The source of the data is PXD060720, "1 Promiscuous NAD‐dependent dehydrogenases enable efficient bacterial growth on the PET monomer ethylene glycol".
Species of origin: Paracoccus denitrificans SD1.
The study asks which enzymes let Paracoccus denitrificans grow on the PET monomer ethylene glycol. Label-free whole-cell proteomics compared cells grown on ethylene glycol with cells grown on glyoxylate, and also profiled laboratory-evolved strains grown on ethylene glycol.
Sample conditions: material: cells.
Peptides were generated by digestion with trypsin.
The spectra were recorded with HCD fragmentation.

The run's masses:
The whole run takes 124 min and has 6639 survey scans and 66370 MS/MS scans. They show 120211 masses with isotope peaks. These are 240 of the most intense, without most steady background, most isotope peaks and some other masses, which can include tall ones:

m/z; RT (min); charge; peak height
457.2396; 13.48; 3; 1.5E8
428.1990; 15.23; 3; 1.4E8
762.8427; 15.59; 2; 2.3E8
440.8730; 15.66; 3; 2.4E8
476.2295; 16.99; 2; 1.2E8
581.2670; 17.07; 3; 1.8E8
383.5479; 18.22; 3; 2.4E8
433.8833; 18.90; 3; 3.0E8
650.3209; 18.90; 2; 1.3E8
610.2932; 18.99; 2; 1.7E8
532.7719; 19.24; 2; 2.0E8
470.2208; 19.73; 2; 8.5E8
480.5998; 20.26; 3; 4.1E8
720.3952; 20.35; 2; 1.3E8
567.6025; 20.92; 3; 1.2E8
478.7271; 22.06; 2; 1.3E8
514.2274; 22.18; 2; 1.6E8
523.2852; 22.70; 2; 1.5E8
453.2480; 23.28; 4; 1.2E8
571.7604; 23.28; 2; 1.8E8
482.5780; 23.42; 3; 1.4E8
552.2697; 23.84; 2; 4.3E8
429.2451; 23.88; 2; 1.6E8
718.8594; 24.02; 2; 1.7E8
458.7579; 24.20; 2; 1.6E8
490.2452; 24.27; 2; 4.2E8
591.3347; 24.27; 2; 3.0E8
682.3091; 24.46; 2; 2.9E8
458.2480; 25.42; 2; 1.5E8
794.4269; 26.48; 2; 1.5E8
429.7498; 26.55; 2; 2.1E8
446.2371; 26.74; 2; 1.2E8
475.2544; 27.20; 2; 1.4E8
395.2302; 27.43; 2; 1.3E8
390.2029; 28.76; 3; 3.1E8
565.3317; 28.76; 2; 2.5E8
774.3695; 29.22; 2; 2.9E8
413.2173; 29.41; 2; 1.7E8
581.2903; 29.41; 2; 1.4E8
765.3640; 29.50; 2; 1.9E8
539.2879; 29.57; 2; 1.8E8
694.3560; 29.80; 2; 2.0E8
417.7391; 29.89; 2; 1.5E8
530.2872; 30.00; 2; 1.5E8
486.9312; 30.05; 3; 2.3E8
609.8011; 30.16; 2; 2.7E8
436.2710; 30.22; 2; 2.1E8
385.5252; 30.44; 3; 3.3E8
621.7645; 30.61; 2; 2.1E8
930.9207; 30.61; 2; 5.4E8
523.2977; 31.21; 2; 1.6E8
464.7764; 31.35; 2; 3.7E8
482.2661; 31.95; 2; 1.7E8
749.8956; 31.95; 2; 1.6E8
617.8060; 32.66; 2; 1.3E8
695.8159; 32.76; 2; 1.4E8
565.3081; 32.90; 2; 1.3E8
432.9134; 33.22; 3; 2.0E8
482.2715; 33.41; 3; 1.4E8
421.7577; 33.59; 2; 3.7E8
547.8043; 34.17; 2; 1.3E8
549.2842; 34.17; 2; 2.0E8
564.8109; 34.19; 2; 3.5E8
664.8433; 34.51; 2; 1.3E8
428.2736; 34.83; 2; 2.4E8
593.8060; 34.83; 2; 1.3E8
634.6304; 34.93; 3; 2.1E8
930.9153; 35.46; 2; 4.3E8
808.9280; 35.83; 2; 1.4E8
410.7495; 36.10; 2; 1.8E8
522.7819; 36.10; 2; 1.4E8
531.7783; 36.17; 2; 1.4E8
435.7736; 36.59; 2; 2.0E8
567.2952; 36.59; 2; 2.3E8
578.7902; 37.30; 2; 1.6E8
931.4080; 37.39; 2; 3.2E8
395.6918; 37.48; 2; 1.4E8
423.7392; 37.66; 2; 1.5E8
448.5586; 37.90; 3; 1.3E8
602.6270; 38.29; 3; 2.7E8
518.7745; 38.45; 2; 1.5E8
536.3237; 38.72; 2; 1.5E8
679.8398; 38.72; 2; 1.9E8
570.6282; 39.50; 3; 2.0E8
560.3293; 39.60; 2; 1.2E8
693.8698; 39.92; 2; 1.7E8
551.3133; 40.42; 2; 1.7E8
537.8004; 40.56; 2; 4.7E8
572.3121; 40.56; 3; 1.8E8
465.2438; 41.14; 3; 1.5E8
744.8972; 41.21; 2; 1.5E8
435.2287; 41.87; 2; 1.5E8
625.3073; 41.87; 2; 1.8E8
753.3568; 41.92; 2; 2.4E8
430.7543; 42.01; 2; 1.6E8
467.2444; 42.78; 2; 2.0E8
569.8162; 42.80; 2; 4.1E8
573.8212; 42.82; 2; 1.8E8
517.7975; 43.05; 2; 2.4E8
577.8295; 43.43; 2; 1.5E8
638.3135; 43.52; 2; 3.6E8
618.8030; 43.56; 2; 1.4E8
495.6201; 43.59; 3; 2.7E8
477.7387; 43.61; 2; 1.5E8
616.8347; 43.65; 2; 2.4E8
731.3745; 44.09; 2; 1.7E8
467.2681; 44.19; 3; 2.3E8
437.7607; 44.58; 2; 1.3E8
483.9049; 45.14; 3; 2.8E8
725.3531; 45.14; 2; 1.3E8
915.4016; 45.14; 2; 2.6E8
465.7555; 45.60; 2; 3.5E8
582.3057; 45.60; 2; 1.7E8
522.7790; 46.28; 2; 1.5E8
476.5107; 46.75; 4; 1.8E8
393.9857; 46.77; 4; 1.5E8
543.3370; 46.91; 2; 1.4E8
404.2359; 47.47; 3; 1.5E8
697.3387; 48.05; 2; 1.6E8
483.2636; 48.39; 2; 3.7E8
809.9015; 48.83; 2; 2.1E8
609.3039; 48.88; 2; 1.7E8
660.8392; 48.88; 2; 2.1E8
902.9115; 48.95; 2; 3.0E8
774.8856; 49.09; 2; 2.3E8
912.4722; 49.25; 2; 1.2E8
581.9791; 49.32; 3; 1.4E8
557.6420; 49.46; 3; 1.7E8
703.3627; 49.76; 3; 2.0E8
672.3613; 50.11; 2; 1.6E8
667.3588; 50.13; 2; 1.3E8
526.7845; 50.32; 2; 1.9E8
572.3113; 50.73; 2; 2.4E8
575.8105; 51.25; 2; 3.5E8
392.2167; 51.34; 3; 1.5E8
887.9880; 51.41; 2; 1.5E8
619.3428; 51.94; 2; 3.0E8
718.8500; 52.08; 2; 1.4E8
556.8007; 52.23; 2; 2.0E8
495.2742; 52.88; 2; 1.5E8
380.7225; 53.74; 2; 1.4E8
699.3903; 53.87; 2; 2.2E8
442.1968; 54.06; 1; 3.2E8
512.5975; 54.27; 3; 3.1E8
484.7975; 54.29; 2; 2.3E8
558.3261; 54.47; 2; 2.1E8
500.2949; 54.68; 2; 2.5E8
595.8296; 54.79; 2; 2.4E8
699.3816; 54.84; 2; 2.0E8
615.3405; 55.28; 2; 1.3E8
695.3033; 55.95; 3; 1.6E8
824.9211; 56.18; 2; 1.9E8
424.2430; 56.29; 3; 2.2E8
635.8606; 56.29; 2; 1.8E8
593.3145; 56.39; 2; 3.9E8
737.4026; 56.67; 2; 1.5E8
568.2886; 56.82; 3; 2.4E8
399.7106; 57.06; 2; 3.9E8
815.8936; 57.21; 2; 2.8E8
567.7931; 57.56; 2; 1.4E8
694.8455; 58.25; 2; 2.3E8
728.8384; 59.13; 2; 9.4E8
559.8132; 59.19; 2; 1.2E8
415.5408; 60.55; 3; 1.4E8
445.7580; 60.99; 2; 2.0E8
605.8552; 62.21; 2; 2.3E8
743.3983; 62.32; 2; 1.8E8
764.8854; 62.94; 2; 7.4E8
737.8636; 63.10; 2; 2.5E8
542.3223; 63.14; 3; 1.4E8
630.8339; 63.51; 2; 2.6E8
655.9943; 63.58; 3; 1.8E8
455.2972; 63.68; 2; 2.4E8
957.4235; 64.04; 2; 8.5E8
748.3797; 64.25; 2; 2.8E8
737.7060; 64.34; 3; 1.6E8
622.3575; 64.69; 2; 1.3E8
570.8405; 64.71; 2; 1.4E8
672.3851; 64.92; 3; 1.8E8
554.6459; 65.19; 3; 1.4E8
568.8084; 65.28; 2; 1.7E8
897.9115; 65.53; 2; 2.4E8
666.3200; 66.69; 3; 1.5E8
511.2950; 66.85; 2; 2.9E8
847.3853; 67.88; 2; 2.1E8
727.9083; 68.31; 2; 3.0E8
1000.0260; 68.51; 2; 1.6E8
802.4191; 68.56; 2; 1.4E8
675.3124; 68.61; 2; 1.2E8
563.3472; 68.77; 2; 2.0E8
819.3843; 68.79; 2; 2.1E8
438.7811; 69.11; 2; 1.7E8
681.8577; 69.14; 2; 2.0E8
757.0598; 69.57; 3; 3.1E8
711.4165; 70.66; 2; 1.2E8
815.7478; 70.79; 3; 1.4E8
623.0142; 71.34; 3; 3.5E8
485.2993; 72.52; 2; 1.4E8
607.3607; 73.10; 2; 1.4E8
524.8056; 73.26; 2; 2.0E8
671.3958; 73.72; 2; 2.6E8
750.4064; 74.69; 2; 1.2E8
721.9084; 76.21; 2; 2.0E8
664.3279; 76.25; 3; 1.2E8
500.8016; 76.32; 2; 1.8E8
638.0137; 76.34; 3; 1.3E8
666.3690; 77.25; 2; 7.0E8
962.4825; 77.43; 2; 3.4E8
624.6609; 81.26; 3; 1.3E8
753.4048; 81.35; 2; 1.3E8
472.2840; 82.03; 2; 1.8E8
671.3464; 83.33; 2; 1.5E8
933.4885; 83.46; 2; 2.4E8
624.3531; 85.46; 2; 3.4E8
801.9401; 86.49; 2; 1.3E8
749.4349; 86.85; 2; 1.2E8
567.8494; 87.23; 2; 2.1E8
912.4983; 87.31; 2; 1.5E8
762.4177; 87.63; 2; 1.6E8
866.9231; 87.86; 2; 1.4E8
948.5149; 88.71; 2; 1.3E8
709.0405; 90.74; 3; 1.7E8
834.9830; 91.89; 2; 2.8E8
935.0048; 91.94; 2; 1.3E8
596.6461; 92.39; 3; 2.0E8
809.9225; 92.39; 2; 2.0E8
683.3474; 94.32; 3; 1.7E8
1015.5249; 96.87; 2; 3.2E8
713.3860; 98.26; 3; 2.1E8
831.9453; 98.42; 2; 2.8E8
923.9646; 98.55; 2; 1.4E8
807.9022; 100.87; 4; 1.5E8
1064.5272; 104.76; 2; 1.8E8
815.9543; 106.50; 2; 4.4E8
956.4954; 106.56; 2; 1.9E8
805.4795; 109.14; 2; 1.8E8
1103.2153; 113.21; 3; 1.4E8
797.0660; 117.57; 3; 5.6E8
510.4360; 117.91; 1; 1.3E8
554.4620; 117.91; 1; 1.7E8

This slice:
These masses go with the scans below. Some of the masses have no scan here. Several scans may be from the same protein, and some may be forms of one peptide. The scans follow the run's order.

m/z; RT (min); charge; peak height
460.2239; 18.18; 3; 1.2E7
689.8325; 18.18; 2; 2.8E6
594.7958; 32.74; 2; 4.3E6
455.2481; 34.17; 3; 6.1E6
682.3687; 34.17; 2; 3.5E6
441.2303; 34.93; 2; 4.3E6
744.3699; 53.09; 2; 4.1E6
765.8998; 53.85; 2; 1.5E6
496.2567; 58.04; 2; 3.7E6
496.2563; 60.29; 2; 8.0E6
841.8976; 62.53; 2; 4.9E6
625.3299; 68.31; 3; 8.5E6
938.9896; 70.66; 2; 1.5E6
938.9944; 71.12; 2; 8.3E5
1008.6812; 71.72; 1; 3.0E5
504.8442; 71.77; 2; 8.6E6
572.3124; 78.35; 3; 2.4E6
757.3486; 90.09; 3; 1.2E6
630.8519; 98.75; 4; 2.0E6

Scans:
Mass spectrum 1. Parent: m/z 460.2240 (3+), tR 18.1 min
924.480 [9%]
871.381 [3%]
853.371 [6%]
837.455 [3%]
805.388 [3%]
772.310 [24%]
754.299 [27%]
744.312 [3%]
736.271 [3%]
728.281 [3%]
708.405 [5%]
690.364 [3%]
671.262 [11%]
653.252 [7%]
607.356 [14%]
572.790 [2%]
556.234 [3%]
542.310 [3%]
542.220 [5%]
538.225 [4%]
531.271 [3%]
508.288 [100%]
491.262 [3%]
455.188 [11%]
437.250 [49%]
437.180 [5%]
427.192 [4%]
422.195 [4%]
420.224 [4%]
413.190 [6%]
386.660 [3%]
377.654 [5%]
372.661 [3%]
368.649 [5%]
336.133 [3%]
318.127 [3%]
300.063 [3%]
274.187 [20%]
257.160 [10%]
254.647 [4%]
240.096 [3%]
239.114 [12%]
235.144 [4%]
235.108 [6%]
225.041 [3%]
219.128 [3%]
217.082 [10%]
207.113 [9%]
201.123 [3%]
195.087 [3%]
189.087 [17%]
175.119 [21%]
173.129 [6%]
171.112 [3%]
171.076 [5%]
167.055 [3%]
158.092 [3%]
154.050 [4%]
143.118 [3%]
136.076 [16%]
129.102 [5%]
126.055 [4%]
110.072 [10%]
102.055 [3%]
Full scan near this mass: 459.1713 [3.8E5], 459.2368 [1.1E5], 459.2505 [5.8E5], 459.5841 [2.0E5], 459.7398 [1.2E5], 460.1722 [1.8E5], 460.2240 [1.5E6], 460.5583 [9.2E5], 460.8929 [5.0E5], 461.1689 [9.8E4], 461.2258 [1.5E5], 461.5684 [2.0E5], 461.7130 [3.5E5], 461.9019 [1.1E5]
Assigned peaks:
508.288  y4+
437.250  y3+
754.299  b7-H2O+
772.310  b7+
175.119  y1+
274.187  y2+
189.087  a2+
136.076  Imm-Y
607.356  y5+
239.114  internal-TH
455.188  b4+
671.262  b6+
110.072  Imm-H
257.160  y2-NH3+
217.082  b2+
207.113  internal-AY-CO
924.480  y8+
653.252  b6-H2O+
235.108  internal-AY
173.129  internal-TV-CO
853.371  b8-H2O+
708.405  y6+
377.654  b7-H2O++
542.220  b5+
437.180  b4-H2O+
427.192  b8-H2O++
254.647  y4++
420.224  y3-NH3+
386.660  b7++
102.055  Imm-E
143.118  internal-VA-CO
219.128  y3++
201.123  internal-TV
871.381  b8+
171.112  internal-VA
744.312  a7+
318.127  b3+
158.092  y1-NH3+
491.262  y4-NH3+
531.271  y9++
336.133  b6++
572.790  y10-H2O++
First choice: SETHSETVAYVR (0.99)

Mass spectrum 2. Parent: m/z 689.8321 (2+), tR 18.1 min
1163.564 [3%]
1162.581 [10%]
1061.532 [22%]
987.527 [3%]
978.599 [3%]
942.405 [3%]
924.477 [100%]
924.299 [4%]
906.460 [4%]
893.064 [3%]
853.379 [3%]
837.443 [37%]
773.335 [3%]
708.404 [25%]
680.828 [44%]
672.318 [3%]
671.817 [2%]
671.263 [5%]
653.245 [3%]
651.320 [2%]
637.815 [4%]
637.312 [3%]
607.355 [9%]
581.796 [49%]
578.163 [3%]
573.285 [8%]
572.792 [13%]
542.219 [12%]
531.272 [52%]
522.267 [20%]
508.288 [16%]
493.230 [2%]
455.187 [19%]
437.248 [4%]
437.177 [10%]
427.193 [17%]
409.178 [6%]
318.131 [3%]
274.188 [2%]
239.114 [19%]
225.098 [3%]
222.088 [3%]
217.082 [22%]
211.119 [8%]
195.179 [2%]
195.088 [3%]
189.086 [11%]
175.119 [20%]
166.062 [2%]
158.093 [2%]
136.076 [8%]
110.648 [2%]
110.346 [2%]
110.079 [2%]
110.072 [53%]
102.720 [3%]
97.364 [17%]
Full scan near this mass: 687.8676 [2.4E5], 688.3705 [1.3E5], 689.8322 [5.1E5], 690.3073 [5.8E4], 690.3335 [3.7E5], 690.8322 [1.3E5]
Same neutral mass as scan 1, at another charge and at about the same time. Shared peaks include that scan's y1+, y2+, y3+, y4+, y5+, y6+, y8+ and y9++.
Assigned peaks:
924.477  y8+
110.072  Imm-H
531.272  y9++
581.796  y10++
680.828  p-H2O++
837.443  y7+
708.404  y6+
1061.532  y9+
217.082  b2+
522.267  y9-H2O++
175.119  y1+
455.187  b4+
239.114  internal-TH
427.193  b8-H2O++
508.288  y4+
572.792  y10-H2O++
542.219  b5+
189.086  a2+
437.177  b4-H2O+
1162.581  y10+
607.355  y5+
211.119  internal-TH-CO
573.285  y10-NH3++
136.076  Imm-Y
671.263  b6+
906.460  y8-H2O+
437.248  y3+
225.098  internal-HS
318.131  b3+
942.405  b9+
653.245  b6-H2O+
637.312  y11-H2O++
274.188  y2+
158.093  y1-NH3+
First choice: SETHSETVAYVR (0.99)

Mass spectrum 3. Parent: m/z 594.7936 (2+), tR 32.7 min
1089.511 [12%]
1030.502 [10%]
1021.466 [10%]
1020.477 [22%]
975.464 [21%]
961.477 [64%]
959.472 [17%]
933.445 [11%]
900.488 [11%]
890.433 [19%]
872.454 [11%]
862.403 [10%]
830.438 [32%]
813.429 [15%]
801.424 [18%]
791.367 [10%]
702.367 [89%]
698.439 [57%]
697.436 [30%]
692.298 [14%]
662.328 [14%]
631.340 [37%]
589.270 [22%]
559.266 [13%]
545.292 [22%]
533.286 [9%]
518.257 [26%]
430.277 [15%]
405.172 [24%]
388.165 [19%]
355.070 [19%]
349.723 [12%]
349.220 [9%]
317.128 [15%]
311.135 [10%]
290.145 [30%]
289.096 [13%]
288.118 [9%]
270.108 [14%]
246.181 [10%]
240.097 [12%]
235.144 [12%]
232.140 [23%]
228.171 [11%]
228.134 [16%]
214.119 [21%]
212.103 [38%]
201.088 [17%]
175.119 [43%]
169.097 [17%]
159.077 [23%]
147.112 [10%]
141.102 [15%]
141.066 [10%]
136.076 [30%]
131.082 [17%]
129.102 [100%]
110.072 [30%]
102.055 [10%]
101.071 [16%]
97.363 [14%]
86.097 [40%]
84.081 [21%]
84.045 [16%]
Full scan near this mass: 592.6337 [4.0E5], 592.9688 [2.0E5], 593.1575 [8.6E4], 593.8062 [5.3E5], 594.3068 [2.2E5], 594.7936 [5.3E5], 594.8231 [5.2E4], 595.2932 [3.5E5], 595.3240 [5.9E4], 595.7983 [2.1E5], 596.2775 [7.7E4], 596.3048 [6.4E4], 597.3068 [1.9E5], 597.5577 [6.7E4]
Assigned peaks:
175.119  y1+
86.097  Imm-L/I
232.140  y2+
589.270  y6+
975.464  y10+
214.119  b2+
388.165  b4+
801.424  y8+
317.128  b3+
289.096  internal-NCA
1089.511  y11+
872.454  y9+
First choice: VNCAVLNAGDGR (0.90)
Further peaks fit a co-eluting peptide: ASAEQALIDDR (2+, m/z 594.80): b2+ 159.077, y2+ 290.145, y3+ 405.172, y4+ 518.257, y5+ 631.340, y7+ 830.438

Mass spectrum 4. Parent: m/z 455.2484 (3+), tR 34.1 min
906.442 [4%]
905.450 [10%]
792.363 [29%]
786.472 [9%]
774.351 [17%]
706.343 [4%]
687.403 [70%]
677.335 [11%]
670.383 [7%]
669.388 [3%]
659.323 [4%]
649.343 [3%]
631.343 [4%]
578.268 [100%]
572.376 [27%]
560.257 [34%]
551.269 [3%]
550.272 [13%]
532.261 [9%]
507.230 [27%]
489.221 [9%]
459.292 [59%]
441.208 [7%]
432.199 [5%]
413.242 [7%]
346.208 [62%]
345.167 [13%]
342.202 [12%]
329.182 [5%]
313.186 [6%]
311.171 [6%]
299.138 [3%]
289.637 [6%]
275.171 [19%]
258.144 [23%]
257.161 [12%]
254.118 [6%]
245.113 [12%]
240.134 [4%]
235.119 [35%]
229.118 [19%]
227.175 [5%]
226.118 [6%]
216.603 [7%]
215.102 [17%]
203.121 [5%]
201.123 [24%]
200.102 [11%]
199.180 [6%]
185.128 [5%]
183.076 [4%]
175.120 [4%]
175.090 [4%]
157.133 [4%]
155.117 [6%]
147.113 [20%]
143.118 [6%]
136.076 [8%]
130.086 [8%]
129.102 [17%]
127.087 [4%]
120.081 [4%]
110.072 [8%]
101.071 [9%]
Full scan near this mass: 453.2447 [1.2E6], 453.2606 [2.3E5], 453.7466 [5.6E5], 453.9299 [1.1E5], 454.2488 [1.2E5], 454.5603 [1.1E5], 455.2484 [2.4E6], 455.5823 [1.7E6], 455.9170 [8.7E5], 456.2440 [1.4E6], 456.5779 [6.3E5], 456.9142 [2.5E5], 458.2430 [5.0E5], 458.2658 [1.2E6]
Assigned peaks:
578.268  b6+
687.403  y6+
346.208  y3+
459.292  y4+
235.119  b2+
560.257  b6-H2O+
792.363  b8+
507.230  b5+
572.376  y5+
201.123  internal-DL-CO
258.144  y2-NH3+
147.113  y1+
229.118  internal-DL
275.171  y2+
774.351  b8-H2O+
215.102  internal-VD
129.102  y1-H2O+
345.167  b3-H2O+
550.272  a6+
342.202  internal-DLL
245.113  b5-H2O++
257.161  y2-H2O+
200.102  internal-AQ
677.335  b7+
905.450  b9+
101.071  Imm-Q
489.221  b5-H2O+
786.472  y7+
110.072  Imm-H
130.086  y1-NH3+
441.208  internal-PQSGA
413.242  internal-DLLA
670.383  y6-NH3+
216.603  b4-H2O++
199.180  internal-LL-CO
313.186  internal-LAQ
289.637  b6++
254.118  b5++
226.118  internal-PQ
185.128  internal-LA
329.182  y3-NH3+
227.175  internal-LL
432.199  b4-H2O+
659.323  b7-H2O+
157.133  internal-LA-CO
669.388  y6-H2O+
649.343  a7+
First choice: HPQSGAVDLLAQK (0.99)

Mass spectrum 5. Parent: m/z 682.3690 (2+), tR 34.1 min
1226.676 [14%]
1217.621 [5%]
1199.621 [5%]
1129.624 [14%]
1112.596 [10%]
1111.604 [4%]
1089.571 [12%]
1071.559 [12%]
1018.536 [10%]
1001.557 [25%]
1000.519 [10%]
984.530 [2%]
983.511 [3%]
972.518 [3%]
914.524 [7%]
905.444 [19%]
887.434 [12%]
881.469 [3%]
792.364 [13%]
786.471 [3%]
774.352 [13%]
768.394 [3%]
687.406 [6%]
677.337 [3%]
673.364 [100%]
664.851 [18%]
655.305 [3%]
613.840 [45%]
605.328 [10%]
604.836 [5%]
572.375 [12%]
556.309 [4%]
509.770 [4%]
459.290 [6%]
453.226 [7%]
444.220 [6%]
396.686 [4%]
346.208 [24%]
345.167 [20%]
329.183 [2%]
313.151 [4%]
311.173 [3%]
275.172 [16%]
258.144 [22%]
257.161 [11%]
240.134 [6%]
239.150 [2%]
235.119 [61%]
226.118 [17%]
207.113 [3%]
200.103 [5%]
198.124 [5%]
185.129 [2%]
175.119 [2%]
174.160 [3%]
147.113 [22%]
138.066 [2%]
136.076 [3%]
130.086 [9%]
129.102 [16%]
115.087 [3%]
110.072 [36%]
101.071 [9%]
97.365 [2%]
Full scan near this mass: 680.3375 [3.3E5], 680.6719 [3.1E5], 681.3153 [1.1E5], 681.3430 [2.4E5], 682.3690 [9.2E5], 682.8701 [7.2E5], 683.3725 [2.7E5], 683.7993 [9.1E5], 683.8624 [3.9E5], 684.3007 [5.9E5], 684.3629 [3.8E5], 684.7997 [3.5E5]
The same neutral mass as scan 4, at another charge and at about the same time. The peaks in common include that scan's b9+, y1+, y2+, y3+, y4+, y5+, y6+ and y7+.
Assigned peaks:
673.364  p-H2O++
235.119  b2+
613.840  y12++
110.072  Imm-H
1001.557  y10+
346.208  y3+
258.144  y2-NH3+
147.113  y1+
345.167  b3-H2O+
905.444  b9+
226.118  internal-PQ
129.102  y1-H2O+
275.172  y2+
1129.624  y11+
1226.676  y12+
792.364  b8+
774.352  b8-H2O+
1089.571  b11+
1071.559  b11-H2O+
572.375  y5+
887.434  b9-H2O+
257.161  y2-H2O+
1018.536  b10+
1000.519  b10-H2O+
605.328  y12-NH3++
1112.596  y11-NH3+
101.071  Imm-Q
130.086  y1-NH3+
453.226  b9++
914.524  y9+
459.290  y4+
444.220  b9-H2O++
687.406  y6+
200.103  internal-AQ
1199.621  b12-H2O+
1217.621  b12+
198.124  internal-PQ-CO
604.836  y12-H2O++
396.686  b8++
1111.604  y11-H2O+
313.151  internal-PQS
509.770  b10++
556.309  y11-H2O++
786.471  y7+
677.337  b7+
185.129  internal-LA
329.183  y3-NH3+
984.530  y10-NH3+
First choice: HPQSGAVDLLAQK (0.99)

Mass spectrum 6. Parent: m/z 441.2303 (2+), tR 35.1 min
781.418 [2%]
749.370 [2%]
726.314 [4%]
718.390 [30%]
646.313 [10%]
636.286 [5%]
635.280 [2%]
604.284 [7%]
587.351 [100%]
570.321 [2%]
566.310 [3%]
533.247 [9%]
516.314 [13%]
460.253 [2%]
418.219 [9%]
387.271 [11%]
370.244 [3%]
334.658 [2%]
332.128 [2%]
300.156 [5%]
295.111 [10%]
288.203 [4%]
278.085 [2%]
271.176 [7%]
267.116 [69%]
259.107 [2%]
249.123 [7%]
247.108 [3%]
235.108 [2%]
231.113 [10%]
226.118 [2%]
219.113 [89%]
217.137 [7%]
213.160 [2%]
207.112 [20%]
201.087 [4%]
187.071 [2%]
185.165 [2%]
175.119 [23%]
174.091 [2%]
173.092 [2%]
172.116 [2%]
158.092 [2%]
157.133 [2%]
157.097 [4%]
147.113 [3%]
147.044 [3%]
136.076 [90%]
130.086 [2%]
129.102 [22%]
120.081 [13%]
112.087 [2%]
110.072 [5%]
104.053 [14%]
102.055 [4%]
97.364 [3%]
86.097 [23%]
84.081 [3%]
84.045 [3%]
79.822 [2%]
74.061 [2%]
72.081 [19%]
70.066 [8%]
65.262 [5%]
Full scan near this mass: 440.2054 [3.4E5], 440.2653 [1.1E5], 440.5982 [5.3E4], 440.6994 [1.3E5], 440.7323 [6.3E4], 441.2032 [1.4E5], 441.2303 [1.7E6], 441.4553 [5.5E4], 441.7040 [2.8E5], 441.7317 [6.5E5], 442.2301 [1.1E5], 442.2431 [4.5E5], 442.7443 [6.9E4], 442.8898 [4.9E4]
Assigned peaks:
587.351  y5+
136.076  Imm-Y
267.116  a2+
718.390  y6+
175.119  y1+
86.097  Imm-L/I
72.081  Imm-V
104.053  Imm-M
516.314  y4+
387.271  y3+
295.111  b2+
271.176  y2-NH3+
300.156  internal-AEV
288.203  y2+
102.055  Imm-E
201.087  internal-AE
370.244  y3-NH3+
84.045  Imm-E-H2O
158.092  y1-NH3+
173.092  internal-AE-CO
185.165  internal-VL-CO
213.160  internal-VL
112.087  Imm-R-NH3
570.321  y5-NH3+
332.128  internal-MAE
First choice: YMAEVLR (0.65); else YMAEVIR (0.35)

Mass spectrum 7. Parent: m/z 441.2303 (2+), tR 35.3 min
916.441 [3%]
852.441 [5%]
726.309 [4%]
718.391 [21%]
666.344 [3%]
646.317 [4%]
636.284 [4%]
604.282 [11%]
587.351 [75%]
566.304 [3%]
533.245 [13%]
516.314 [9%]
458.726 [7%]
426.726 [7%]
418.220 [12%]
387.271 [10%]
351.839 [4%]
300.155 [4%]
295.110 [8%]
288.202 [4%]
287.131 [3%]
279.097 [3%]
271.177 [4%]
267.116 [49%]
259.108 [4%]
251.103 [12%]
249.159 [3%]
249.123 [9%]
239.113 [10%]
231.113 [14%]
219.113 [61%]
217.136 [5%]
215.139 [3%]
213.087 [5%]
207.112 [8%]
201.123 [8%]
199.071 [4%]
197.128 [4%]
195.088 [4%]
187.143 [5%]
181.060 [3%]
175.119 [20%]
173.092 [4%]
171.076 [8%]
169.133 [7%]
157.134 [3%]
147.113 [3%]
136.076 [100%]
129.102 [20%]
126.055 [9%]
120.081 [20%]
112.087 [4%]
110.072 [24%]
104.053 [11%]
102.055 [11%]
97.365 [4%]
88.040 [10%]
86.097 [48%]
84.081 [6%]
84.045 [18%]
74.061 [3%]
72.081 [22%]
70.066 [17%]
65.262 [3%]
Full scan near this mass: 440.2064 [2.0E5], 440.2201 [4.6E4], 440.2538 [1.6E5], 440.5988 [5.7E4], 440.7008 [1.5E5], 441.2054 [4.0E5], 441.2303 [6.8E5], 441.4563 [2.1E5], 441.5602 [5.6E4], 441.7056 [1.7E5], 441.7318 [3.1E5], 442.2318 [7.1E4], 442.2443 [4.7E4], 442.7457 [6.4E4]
Assigned peaks:
136.076  Imm-Y
587.351  y5+
267.116  a2+
86.097  Imm-L/I
72.081  Imm-V
718.391  y6+
175.119  y1+
84.045  Imm-E-H2O
102.055  Imm-E
104.053  Imm-M
387.271  y3+
516.314  y4+
295.110  b2+
271.177  y2-NH3+
288.202  y2+
300.155  internal-AEV
112.087  Imm-R-NH3
First choice: YMAEVLR (0.65); else YMAEVIR (0.35)

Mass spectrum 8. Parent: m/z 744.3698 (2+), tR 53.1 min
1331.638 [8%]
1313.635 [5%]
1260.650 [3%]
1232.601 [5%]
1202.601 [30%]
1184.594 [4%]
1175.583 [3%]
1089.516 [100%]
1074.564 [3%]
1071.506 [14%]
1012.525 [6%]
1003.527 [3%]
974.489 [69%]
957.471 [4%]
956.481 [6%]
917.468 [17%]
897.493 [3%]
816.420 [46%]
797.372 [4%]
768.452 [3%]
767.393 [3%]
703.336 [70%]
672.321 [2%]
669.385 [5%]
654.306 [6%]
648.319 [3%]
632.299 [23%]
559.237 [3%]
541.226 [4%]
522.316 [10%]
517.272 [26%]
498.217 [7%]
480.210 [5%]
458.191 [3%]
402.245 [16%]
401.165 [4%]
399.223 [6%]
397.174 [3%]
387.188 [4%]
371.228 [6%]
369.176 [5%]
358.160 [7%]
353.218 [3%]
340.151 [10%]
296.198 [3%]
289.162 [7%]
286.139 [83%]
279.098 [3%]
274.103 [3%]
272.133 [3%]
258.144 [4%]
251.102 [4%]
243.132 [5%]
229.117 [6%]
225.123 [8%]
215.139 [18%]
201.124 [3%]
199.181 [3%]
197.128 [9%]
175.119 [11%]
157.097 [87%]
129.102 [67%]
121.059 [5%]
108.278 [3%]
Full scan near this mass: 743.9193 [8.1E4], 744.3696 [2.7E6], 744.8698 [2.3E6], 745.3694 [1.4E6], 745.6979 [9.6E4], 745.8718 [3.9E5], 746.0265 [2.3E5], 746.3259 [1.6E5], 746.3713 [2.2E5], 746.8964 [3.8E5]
Assigned peaks:
1089.516  y10+
157.097  b2+
286.139  b3+
703.336  y6+
974.489  y9+
129.102  a2+
816.420  y7+
1202.601  y11+
517.272  y4+
632.299  y5+
215.139  internal-TI
917.468  y8+
402.245  y3+
1071.506  y10-H2O+
175.119  y1+
340.151  internal-EID-H2O
197.128  internal-TI-H2O
1331.638  y12+
225.123  internal-EI-H2O
289.162  y2+
358.160  internal-EID
229.117  internal-VE
399.223  b4+
654.306  b7-H2O+
371.228  a4+
956.481  y9-H2O+
243.132  internal-EI
1184.594  y11-H2O+
387.188  internal-IDGT
957.471  y9-NH3+
258.144  a3+
274.103  internal-DGT
272.133  y2-NH3+
201.124  internal-VE-CO
458.191  internal-DDIN
767.393  b8-H2O+
672.321  b7+
First choice: GVEIDGTIADDINR (0.99)

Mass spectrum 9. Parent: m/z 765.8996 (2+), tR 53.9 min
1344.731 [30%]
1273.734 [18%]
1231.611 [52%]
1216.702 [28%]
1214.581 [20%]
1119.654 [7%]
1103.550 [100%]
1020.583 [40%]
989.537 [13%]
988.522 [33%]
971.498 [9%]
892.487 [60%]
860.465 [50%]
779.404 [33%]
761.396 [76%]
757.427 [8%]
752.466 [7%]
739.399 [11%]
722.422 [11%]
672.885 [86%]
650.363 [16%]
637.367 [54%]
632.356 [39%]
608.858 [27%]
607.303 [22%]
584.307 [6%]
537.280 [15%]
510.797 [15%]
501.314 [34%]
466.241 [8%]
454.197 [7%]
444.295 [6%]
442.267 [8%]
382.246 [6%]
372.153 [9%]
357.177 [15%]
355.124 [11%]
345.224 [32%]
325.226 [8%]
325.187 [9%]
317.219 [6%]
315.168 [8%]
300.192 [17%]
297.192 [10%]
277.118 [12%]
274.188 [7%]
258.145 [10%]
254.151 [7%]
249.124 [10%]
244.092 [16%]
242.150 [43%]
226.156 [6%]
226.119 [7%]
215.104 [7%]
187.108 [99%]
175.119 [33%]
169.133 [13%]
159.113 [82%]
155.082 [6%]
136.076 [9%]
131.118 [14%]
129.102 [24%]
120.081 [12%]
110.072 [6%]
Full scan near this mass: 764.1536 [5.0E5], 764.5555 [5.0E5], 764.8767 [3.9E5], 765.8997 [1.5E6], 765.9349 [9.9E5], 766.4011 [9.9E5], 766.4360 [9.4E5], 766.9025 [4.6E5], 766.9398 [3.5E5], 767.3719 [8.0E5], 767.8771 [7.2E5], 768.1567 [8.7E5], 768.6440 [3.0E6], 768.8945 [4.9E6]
Assigned peaks:
1103.550  y10+
187.108  b2+
159.113  a2+
761.396  y7+
1231.611  y11+
860.465  y8+
242.150  internal-IQ
632.356  y6+
501.314  y5+
175.119  y1+
988.522  y9+
345.224  y3+
607.303  y11-H2O++
1214.581  y11-NH3+
300.192  b3+
244.092  internal-QD
357.177  internal-IQD
971.498  y9-NH3+
372.153  internal-QDQ
274.188  y2+
444.295  y4+
First choice: SVIQDQVEMGVAVR (0.99)
Further peaks fit a co-eluting peptide: SVAGPVKLELAQYR (2+, m/z 765.94): b3+ 258.145, b4+ 315.168, y3+ 466.241, y4+ 537.280, y5+ 650.363, b8+ 752.466, y6+ 779.404, y7+ 892.487, y8+ 1020.583, y9+ 1119.654, y10+ 1216.702

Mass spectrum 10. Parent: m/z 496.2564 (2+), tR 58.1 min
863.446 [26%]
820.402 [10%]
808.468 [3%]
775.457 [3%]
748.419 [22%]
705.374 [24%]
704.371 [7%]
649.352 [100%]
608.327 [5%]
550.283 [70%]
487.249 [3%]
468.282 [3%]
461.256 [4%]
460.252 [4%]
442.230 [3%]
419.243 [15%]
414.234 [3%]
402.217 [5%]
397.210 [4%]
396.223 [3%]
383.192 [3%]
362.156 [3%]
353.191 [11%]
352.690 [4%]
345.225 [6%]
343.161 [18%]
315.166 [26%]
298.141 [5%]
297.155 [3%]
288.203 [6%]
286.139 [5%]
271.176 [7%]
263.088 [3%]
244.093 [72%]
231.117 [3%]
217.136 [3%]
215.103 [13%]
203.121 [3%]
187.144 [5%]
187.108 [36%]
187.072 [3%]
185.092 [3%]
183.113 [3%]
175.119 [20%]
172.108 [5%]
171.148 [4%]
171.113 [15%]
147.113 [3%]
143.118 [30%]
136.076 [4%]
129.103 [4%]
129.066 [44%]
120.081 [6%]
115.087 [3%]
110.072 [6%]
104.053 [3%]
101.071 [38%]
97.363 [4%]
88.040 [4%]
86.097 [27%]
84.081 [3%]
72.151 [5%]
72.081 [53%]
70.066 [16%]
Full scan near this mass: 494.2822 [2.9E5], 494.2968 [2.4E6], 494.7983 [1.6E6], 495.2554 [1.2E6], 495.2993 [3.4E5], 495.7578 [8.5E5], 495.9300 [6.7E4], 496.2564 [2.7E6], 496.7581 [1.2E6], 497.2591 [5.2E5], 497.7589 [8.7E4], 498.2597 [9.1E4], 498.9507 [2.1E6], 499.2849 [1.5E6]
Assigned peaks:
649.352  y5+
244.093  b3+
550.283  y4+
72.081  Imm-V
129.066  b2+
101.071  a2+
187.108  internal-DV-CO
86.097  Imm-L/I
315.166  a4+
863.446  y7+
748.419  y6+
175.119  y1+
343.161  b4+
419.243  y3+
215.103  internal-DV
271.176  y2-NH3+
288.203  y2+
402.217  y3-NH3+
286.139  internal-ADV
88.040  Imm-D
104.053  Imm-M
187.072  internal-AD
231.117  internal-VM
203.121  internal-VM-CO
487.249  p-H2O++
442.230  b5+
263.088  internal-MM
414.234  a5+
362.156  internal-VMM
First choice: GADVVMMLR (0.99)

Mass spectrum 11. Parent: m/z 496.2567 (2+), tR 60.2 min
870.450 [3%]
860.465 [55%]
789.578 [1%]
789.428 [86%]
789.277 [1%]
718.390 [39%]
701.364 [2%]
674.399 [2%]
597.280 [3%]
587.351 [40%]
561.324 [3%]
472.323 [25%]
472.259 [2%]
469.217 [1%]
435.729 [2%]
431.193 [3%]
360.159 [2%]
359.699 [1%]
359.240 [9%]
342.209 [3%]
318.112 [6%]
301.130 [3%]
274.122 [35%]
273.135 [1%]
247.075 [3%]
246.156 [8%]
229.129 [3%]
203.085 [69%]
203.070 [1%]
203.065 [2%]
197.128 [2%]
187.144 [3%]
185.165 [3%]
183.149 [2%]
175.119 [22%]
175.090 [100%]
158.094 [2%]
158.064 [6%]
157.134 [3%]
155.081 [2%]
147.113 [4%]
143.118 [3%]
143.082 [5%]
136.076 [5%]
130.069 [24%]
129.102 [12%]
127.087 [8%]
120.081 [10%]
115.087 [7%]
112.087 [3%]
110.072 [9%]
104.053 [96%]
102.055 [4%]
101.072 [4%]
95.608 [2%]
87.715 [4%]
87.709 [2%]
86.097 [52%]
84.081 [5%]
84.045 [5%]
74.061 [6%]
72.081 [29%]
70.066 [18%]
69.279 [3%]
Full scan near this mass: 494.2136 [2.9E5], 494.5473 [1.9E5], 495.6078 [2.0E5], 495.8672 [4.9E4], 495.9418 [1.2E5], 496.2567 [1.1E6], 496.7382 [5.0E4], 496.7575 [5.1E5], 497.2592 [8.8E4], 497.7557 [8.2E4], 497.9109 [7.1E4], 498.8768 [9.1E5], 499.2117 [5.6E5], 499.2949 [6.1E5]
Assigned peaks:
175.090  a2+
104.053  Imm-M
789.428  y7+
203.085  b2+
860.465  y8+
86.097  Imm-L/I
587.351  y5+
718.390  y6+
274.122  b3+
472.323  y4+
175.119  y1+
359.240  y3+
246.156  y2+
115.087  internal-AA-CO
318.112  internal-AMD
143.082  internal-AA
229.129  y2-NH3+
431.193  internal-AMDL
247.075  internal-MD
112.087  Imm-R-NH3
360.159  internal-MDL
158.094  y1-NH3+
701.364  y6-NH3+
359.699  y6++
First choice: MAAMDLLAR (0.99)

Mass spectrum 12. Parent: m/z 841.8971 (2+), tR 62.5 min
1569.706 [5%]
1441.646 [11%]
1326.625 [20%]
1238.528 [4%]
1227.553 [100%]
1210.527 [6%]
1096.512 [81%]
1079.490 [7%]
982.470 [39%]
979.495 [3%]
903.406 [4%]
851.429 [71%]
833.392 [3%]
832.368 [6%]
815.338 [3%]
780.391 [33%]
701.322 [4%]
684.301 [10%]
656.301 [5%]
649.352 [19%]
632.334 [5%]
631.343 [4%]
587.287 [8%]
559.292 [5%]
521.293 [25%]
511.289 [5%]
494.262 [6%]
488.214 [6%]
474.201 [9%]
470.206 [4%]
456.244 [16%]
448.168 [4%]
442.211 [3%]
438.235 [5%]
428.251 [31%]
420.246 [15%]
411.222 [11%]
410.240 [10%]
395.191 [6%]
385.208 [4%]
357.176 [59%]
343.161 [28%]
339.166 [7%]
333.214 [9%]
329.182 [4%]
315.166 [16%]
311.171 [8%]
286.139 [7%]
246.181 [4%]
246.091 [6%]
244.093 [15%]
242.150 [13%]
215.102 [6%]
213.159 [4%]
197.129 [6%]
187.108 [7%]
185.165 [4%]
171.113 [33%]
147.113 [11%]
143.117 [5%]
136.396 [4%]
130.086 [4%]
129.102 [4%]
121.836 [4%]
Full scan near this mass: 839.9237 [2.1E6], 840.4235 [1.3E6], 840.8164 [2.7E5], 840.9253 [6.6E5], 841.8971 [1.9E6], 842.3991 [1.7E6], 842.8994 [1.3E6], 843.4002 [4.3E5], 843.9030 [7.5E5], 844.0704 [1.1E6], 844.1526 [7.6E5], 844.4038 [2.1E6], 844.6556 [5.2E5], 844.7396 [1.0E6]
Assigned peaks:
1227.553  y11+
1096.512  y10+
851.429  y8+
357.176  b4+
982.470  y9+
780.391  y7+
171.113  b2+
428.251  a5+
343.161  internal-GADV
521.293  y5+
1326.625  y12+
649.352  y6+
456.244  b5+
244.093  internal-GAD
420.246  y4+
242.150  b3+
1441.646  y13+
147.113  y1+
684.301  b7-NH3+
333.214  y3+
587.287  b6+
286.139  internal-ADV
339.166  b4-H2O+
187.108  internal-SV
1079.490  y10-NH3+
215.102  internal-DV
246.091  internal-MN
832.368  b8+
1210.527  y11-NH3+
143.117  a2+
559.292  a6+
1569.706  y15+
438.235  b5-H2O+
129.102  y1-H2O+
130.086  y1-NH3+
903.406  b9+
631.343  y6-H2O+
448.168  internal-MNMA
246.181  y2+
329.182  a4+
701.322  b7+
833.392  p-NH3++
815.338  b8-NH3+
First choice: LGADVMNMAMQTSSVK (0.99)

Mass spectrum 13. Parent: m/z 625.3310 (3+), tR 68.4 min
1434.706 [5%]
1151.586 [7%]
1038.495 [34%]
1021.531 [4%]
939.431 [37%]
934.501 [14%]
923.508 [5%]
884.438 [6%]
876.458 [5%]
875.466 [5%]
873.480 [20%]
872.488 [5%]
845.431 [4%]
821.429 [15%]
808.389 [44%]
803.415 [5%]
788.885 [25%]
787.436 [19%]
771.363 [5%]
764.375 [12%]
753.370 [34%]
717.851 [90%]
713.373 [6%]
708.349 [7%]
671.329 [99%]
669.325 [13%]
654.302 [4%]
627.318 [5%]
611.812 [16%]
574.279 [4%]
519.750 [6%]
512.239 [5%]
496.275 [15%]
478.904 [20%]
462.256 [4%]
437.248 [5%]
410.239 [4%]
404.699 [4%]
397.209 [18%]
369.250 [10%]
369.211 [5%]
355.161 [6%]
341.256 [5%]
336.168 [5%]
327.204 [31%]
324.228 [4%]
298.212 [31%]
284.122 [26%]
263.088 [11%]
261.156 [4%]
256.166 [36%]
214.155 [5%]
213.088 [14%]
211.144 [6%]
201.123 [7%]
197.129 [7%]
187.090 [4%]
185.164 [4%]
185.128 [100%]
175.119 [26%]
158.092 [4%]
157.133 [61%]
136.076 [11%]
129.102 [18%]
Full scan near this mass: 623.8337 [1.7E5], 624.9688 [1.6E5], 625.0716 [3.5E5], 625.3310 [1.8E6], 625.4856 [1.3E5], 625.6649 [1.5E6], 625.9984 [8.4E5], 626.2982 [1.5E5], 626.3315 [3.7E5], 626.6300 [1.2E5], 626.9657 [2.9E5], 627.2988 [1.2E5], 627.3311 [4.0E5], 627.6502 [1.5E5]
Assigned peaks:
185.128  b2+
671.329  y6+
717.851  y13++
157.133  a2+
808.389  y7+
939.431  y8+
256.166  internal-ALA
753.370  y14++
1038.495  y9+
327.204  internal-ALAA
298.212  b3+
284.122  internal-APD
175.119  y1+
788.885  y15++
397.209  internal-PDAI
611.812  y11++
496.275  internal-PDAIV
213.088  internal-PD
669.325  y12++
369.250  b4+
1151.586  y10+
519.750  y9++
355.161  internal-AAPD
341.256  a4+
336.168  y6++
627.318  internal-PDAIVM
1434.706  y13+
654.302  y6-NH3+
404.699  y7++
845.431  y16++
574.279  y5+
158.092  y1-NH3+
First choice: LALAAPDAIVMHPGPMNR (0.99)

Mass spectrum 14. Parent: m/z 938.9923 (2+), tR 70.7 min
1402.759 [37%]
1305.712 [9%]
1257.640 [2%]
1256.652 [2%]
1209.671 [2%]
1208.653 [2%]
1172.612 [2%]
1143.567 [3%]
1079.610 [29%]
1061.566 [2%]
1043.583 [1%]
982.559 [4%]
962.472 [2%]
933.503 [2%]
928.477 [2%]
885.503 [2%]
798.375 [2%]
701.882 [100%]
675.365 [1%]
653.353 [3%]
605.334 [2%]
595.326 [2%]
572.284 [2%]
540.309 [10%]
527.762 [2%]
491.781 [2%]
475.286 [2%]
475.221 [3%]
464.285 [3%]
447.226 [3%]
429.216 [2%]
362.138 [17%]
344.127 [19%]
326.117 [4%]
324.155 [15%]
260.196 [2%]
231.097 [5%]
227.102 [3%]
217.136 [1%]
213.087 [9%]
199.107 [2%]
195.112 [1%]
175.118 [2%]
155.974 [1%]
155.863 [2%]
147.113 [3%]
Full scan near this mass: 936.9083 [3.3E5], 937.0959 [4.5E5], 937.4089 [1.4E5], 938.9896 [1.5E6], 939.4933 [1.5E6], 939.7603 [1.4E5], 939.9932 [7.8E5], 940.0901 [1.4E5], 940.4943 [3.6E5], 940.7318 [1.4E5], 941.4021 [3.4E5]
Assigned peaks:
701.882  y14++
1402.759  y14+
1079.610  y11+
344.127  b3-H2O+
362.138  b3+
324.155  internal-PPE
540.309  y11++
1305.712  y13+
213.087  b2-H2O+
231.097  b2+
982.559  y10+
227.102  internal-PE
147.113  y1+
447.226  a4+
475.221  b4+
653.353  y13++
1208.653  y12+
798.375  b7+
199.107  internal-PE-CO
260.196  y2+
885.503  y9+
491.781  y10++
475.286  y5+
195.112  internal-PP
675.365  y7+
First choice: ETMLPPEPPPLAESGAIK (0.99)

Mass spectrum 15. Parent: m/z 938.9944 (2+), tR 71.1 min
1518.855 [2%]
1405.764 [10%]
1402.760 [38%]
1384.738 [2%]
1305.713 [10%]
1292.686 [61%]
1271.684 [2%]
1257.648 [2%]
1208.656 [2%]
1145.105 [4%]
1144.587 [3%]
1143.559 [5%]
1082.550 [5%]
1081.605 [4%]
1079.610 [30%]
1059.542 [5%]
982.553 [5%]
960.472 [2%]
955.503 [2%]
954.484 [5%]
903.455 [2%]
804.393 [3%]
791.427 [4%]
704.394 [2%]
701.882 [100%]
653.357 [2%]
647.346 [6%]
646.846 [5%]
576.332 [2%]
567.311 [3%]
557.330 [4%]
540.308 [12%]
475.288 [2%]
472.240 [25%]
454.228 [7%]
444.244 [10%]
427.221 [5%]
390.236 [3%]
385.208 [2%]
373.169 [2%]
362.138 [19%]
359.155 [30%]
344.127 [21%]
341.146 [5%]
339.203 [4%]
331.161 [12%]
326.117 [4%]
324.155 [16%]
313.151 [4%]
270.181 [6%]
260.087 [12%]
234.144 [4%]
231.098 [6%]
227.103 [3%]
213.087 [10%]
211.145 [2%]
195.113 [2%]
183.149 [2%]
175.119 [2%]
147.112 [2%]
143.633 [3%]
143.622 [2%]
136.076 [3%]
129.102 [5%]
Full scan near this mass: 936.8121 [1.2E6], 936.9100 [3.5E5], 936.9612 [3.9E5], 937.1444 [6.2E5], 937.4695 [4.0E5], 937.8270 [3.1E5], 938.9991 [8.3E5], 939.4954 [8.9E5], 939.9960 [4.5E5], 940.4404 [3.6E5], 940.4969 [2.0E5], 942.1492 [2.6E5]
Same precursor as scan 14 and at about the same time. The peaks in common include scan 14's y10+, y11+, y11++, y12+, y13+, y13++, y14+ and y14++.
Assigned peaks:
701.882  y14++
1402.760  y14+
1079.610  y11+
344.127  b3-H2O+
362.138  b3+
324.155  internal-PPE
540.308  y11++
1305.713  y13+
213.087  b2-H2O+
231.098  b2+
982.553  y10+
129.102  y1-H2O+
227.103  internal-PE
183.149  internal-LP-CO
1208.656  y12+
475.288  y5+
195.113  internal-PP
653.357  y13++
147.112  y1+
1384.738  y14-H2O+
211.145  internal-LP
First choice: ETMLPPEPPPLAESGAIK (0.90)

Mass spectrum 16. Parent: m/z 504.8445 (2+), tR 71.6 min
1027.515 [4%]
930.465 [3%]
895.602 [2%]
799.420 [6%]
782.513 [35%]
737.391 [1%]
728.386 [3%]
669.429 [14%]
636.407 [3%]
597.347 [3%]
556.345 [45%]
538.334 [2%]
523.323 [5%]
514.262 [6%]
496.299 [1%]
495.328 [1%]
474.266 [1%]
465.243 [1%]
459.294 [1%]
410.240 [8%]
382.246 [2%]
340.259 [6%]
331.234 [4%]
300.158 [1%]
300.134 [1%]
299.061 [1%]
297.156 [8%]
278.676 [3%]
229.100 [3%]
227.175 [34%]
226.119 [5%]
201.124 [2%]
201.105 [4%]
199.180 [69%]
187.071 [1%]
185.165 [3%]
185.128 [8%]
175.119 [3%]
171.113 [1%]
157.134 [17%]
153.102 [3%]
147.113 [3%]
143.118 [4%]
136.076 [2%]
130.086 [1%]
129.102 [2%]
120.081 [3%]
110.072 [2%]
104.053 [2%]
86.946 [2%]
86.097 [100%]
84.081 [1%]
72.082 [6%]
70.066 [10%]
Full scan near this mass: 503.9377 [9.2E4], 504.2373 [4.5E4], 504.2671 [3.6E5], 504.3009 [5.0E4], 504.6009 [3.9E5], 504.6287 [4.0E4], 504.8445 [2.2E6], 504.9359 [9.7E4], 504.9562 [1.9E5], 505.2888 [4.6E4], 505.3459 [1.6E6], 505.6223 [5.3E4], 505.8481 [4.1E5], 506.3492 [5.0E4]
Assigned peaks:
86.097  Imm-L/I
199.180  a2+
556.345  y5+
782.513  y7+
227.175  b2+
157.134  internal-AL-CO
669.429  y6+
70.066  Imm-P
410.240  internal-LPQA
297.156  internal-PQA
185.128  internal-AL
340.259  b3+
226.119  internal-PQ
331.234  y3+
147.113  y1+
278.676  y5++
895.602  y8+
129.102  y1-H2O+
459.294  y4+
130.086  y1-NH3+
84.081  Imm-K-NH3
First choice: LIILPQALK (0.99)

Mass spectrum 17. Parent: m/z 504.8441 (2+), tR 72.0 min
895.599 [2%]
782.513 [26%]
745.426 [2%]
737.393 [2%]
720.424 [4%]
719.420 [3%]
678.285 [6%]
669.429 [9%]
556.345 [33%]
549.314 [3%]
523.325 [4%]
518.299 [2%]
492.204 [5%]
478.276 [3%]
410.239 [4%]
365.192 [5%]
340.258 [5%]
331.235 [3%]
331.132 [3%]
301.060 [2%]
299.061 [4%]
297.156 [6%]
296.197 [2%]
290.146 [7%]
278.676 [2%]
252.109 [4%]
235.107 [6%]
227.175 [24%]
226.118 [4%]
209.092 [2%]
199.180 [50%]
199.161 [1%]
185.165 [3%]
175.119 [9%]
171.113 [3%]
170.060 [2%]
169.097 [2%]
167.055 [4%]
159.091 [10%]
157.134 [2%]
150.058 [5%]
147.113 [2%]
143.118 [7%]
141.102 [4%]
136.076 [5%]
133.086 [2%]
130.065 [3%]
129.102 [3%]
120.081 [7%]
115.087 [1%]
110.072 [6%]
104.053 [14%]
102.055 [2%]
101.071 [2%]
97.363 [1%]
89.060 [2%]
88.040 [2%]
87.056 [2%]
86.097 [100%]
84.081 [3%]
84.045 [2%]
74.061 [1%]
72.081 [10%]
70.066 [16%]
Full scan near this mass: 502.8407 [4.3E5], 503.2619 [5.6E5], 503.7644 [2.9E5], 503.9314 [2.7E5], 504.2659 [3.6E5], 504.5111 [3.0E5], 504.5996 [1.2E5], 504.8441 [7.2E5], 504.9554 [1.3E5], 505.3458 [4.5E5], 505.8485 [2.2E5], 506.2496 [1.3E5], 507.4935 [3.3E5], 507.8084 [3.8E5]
The same precursor as scan 16 and at about the same time. Recurring here: scan 16's b3+, y1+, y3+, y5+, y5++, y6+, y7+ and y8+.
Assigned peaks:
86.097  Imm-L/I
199.180  a2+
556.345  y5+
782.513  y7+
227.175  b2+
70.066  Imm-P
669.429  y6+
297.156  internal-PQA
340.258  b3+
410.239  internal-LPQA
226.118  internal-PQ
129.102  y1-H2O+
331.235  y3+
84.081  Imm-K-NH3
147.113  y1+
278.676  y5++
895.599  y8+
101.071  Imm-Q
84.045  Imm-Q-NH3
First choice: LIILPQALK (0.99)

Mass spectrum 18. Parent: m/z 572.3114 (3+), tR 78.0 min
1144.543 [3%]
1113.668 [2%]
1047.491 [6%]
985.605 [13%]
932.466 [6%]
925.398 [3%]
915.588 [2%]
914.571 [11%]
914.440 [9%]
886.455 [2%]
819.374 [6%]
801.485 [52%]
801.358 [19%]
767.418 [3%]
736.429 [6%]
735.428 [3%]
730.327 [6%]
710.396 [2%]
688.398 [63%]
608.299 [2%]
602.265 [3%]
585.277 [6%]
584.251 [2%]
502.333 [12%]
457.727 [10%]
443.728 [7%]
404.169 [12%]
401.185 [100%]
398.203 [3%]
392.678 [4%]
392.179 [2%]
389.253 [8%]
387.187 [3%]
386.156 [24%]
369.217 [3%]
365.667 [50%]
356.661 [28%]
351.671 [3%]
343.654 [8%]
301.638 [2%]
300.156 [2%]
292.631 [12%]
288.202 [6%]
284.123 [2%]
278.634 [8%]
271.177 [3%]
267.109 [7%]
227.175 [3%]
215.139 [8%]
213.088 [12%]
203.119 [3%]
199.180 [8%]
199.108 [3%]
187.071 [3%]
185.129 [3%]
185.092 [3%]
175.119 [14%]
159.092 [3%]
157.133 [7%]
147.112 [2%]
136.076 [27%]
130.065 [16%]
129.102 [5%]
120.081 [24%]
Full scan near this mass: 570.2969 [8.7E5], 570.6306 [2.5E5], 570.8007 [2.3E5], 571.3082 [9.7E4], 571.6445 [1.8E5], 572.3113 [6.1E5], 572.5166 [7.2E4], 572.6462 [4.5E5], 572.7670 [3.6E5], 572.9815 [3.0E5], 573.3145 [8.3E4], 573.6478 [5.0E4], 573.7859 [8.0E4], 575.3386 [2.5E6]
Assigned peaks:
401.185  b7++
688.398  y6+
801.485  y7+
365.667  b6++
356.661  b6-H2O++
386.156  b3-H2O+
801.358  b7+
175.119  y1+
985.605  y9+
292.631  b5-H2O++
502.333  y4+
404.169  b3+
914.571  y8+
457.727  b8++
914.440  b8+
389.253  y3+
199.180  internal-LL-CO
215.139  internal-LT
267.109  b2+
157.133  internal-AL-CO
288.202  y2+
730.327  b6+
392.678  b7-NH3++
187.071  internal-DA
227.175  internal-LL
398.203  internal-PTQA
185.129  internal-AL
199.108  internal-PT
271.177  y2-NH3+
602.265  b5+
1113.668  y10+
300.156  internal-LDA
886.455  a8+
584.251  b5-H2O+
301.638  b5++
392.179  b7-H2O++
First choice: HEHPTQALLDALTIR (0.99)

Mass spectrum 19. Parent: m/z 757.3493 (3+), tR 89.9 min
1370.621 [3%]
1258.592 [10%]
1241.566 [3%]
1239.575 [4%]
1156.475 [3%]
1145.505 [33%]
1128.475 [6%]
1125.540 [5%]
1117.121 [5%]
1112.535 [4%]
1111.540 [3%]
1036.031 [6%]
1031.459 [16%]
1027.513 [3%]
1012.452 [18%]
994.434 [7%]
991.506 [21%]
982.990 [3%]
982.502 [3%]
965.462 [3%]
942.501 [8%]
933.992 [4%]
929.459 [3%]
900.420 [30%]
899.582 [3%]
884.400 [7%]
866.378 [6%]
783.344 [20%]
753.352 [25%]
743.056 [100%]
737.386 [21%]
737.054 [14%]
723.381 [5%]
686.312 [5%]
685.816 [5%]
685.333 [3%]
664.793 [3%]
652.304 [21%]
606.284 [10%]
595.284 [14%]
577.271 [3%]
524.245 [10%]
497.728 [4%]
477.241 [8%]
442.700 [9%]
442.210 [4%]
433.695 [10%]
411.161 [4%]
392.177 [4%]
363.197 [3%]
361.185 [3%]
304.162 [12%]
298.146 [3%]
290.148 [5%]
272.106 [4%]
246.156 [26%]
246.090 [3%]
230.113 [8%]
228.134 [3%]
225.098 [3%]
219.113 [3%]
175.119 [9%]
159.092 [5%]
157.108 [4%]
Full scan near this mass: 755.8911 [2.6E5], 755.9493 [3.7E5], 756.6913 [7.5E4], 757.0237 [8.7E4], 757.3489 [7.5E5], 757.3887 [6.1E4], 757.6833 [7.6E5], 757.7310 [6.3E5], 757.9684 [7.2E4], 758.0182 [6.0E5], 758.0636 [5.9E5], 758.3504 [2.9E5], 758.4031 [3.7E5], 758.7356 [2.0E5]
Assigned peaks:
1145.505  y9+
900.420  y7+
753.352  y6+
652.304  b7+
783.344  b8+
1012.452  b10+
1031.459  y8+
595.284  b6+
606.284  y5+
524.245  b5+
1258.592  y10+
433.695  b9-H2O++
442.700  b9++
175.119  y1+
477.241  y4+
230.113  internal-TQ
884.400  b9+
994.434  b10-H2O+
1128.475  y9-NH3+
866.378  b9-H2O+
1125.540  b11+
686.312  b13++ isotope
685.816  b13++
392.177  b8++
497.728  b10-H2O++
1239.575  b12+
157.108  y1-H2O+
411.161  b4+
228.134  internal-IN
1241.566  y10-NH3+
1370.621  b13+
246.090  internal-NM
363.197  y3+
298.146  b6++
577.271  b6-H2O+
225.098  b2+
First choice: HSDALAGMTQINMFFENSTR (0.99)

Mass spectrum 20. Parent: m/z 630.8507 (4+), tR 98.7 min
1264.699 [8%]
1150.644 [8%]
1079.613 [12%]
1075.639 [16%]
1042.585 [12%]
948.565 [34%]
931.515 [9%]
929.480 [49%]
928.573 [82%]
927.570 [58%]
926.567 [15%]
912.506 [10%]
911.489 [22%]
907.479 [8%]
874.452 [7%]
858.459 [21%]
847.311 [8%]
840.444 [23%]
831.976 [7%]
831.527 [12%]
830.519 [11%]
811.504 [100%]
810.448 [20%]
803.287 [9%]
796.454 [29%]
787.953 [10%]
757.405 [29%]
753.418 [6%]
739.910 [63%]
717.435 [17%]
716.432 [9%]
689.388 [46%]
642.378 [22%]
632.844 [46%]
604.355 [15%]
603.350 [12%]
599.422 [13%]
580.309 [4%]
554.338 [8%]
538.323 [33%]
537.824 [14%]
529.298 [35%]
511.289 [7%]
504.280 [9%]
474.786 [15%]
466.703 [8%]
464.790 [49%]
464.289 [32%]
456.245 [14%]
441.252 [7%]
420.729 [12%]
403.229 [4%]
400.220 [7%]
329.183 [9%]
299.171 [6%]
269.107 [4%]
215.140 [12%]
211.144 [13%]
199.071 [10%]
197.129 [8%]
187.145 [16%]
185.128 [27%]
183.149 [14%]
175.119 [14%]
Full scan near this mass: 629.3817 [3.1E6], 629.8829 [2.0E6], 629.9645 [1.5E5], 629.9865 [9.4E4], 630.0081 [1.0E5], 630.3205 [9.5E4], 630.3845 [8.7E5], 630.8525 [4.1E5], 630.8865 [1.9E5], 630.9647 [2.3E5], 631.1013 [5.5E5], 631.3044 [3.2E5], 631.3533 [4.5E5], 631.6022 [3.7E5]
Assigned peaks:
811.504  y7+
739.910  y13++
929.480  b9+
632.844  y11++
689.388  y12++
529.298  b5+
948.565  y8+
538.323  internal-PDLLV
757.405  b7+
796.454  y14++
840.444  b8-H2O+
642.378  b6+
911.489  b9-H2O+
858.459  b8+
187.145  internal-TL-CO
474.786  y8++
175.119  y1+
456.245  b9-H2O++
599.422  y5+
1079.613  y9+
1042.585  b10+
215.140  internal-TL
420.729  b8-H2O++
787.953  y14-NH3++
329.183  internal-TLN
197.129  internal-TL-H2O
1264.699  y11+
1150.644  y10+
400.220  internal-TLNA
831.976  y15++
511.289  b5-H2O+
299.171  internal-LNA
269.107  internal-MH
First choice: KGETLIDTALTLNAMHPDLLVVR (0.99)
Further peaks fit a co-eluting peptide: ALFPLLVTVER (2+, m/z 629.38): b2+ 185.128, y3+ 403.229, y4+ 504.280, y5+ 603.350, y6+ 716.432, y8+ 926.567

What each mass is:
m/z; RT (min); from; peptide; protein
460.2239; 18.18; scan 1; SETHSETVAYVR; L-glutamate ABC transporter membrane protein / L-asparagine ABC transporter membrane protein / L-glutamine ABC transporter membrane protein / L-aspartate ABC transporter membrane protein (A1B063)
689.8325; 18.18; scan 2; SETHSETVAYVR; L-glutamate ABC transporter membrane protein / L-asparagine ABC transporter membrane protein / L-glutamine ABC transporter membrane protein / L-aspartate ABC transporter membrane protein (A1B063)
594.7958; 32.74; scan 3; VNCAVLNAGDGR; pyrB
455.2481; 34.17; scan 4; HPQSGAVDLLAQK; pyrB
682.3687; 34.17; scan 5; HPQSGAVDLLAQK; pyrB
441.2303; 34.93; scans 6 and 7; YMAEVLR (I or L uncertain); L-glutamate ABC transporter membrane protein / L-asparagine ABC transporter membrane protein / L-glutamine ABC transporter membrane protein / L-aspartate ABC transporter membrane protein (A1B063)
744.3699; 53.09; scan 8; GVEIDGTIADDINR; pyrB
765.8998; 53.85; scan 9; SVIQDQVEMGVAVR; pyrB
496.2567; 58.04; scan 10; GADVVMMLR; pyrB
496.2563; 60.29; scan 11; MAAMDLLAR; pyrB
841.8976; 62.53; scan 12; LGADVMNMAMQTSSVK; pyrB
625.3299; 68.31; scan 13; LALAAPDAIVMHPGPMNR; pyrB
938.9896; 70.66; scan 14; ETMLPPEPPPLAESGAIK; L-glutamate ABC transporter membrane protein / L-asparagine ABC transporter membrane protein / L-glutamine ABC transporter membrane protein / L-aspartate ABC transporter membrane protein (A1B063)
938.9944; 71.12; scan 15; ETMLPPEPPPLAESGAIK; L-glutamate ABC transporter membrane protein / L-asparagine ABC transporter membrane protein / L-glutamine ABC transporter membrane protein / L-aspartate ABC transporter membrane protein (A1B063)
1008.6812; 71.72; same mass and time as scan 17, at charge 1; LIILPQALK; L-glutamate ABC transporter membrane protein / L-asparagine ABC transporter membrane protein / L-glutamine ABC transporter membrane protein / L-aspartate ABC transporter membrane protein (A1B063)
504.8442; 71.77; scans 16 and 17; LIILPQALK; L-glutamate ABC transporter membrane protein / L-asparagine ABC transporter membrane protein / L-glutamine ABC transporter membrane protein / L-aspartate ABC transporter membrane protein (A1B063)
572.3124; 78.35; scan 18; HEHPTQALLDALTIR; pyrB
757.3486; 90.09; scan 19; HSDALAGMTQINMFFENSTR; pyrB
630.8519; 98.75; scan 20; KGETLIDTALTLNAMHPDLLVVR; pyrB

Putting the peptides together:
- Scans 1, 2, 6, 7, 14, 15, 16 and 17: 4 peptides of L-glutamate ABC transporter membrane protein / L-asparagine ABC transporter membrane protein / L-glutamine ABC transporter membrane protein / L-aspartate ABC transporter membrane protein (Pden_0795, A1B063). These scans cover residues 2-31, 363-369 and 396-404 of its 484 residues.
- Scans 3, 4, 5, 8, 9, 10, 11, 12, 13, 18, 19 and 20: 11 peptides of Aspartate carbamoyltransferase catalytic subunit (pyrB, A1B548). These scans cover residues 38-57, 69-147, 214-222 and 250-304 of its 319 residues.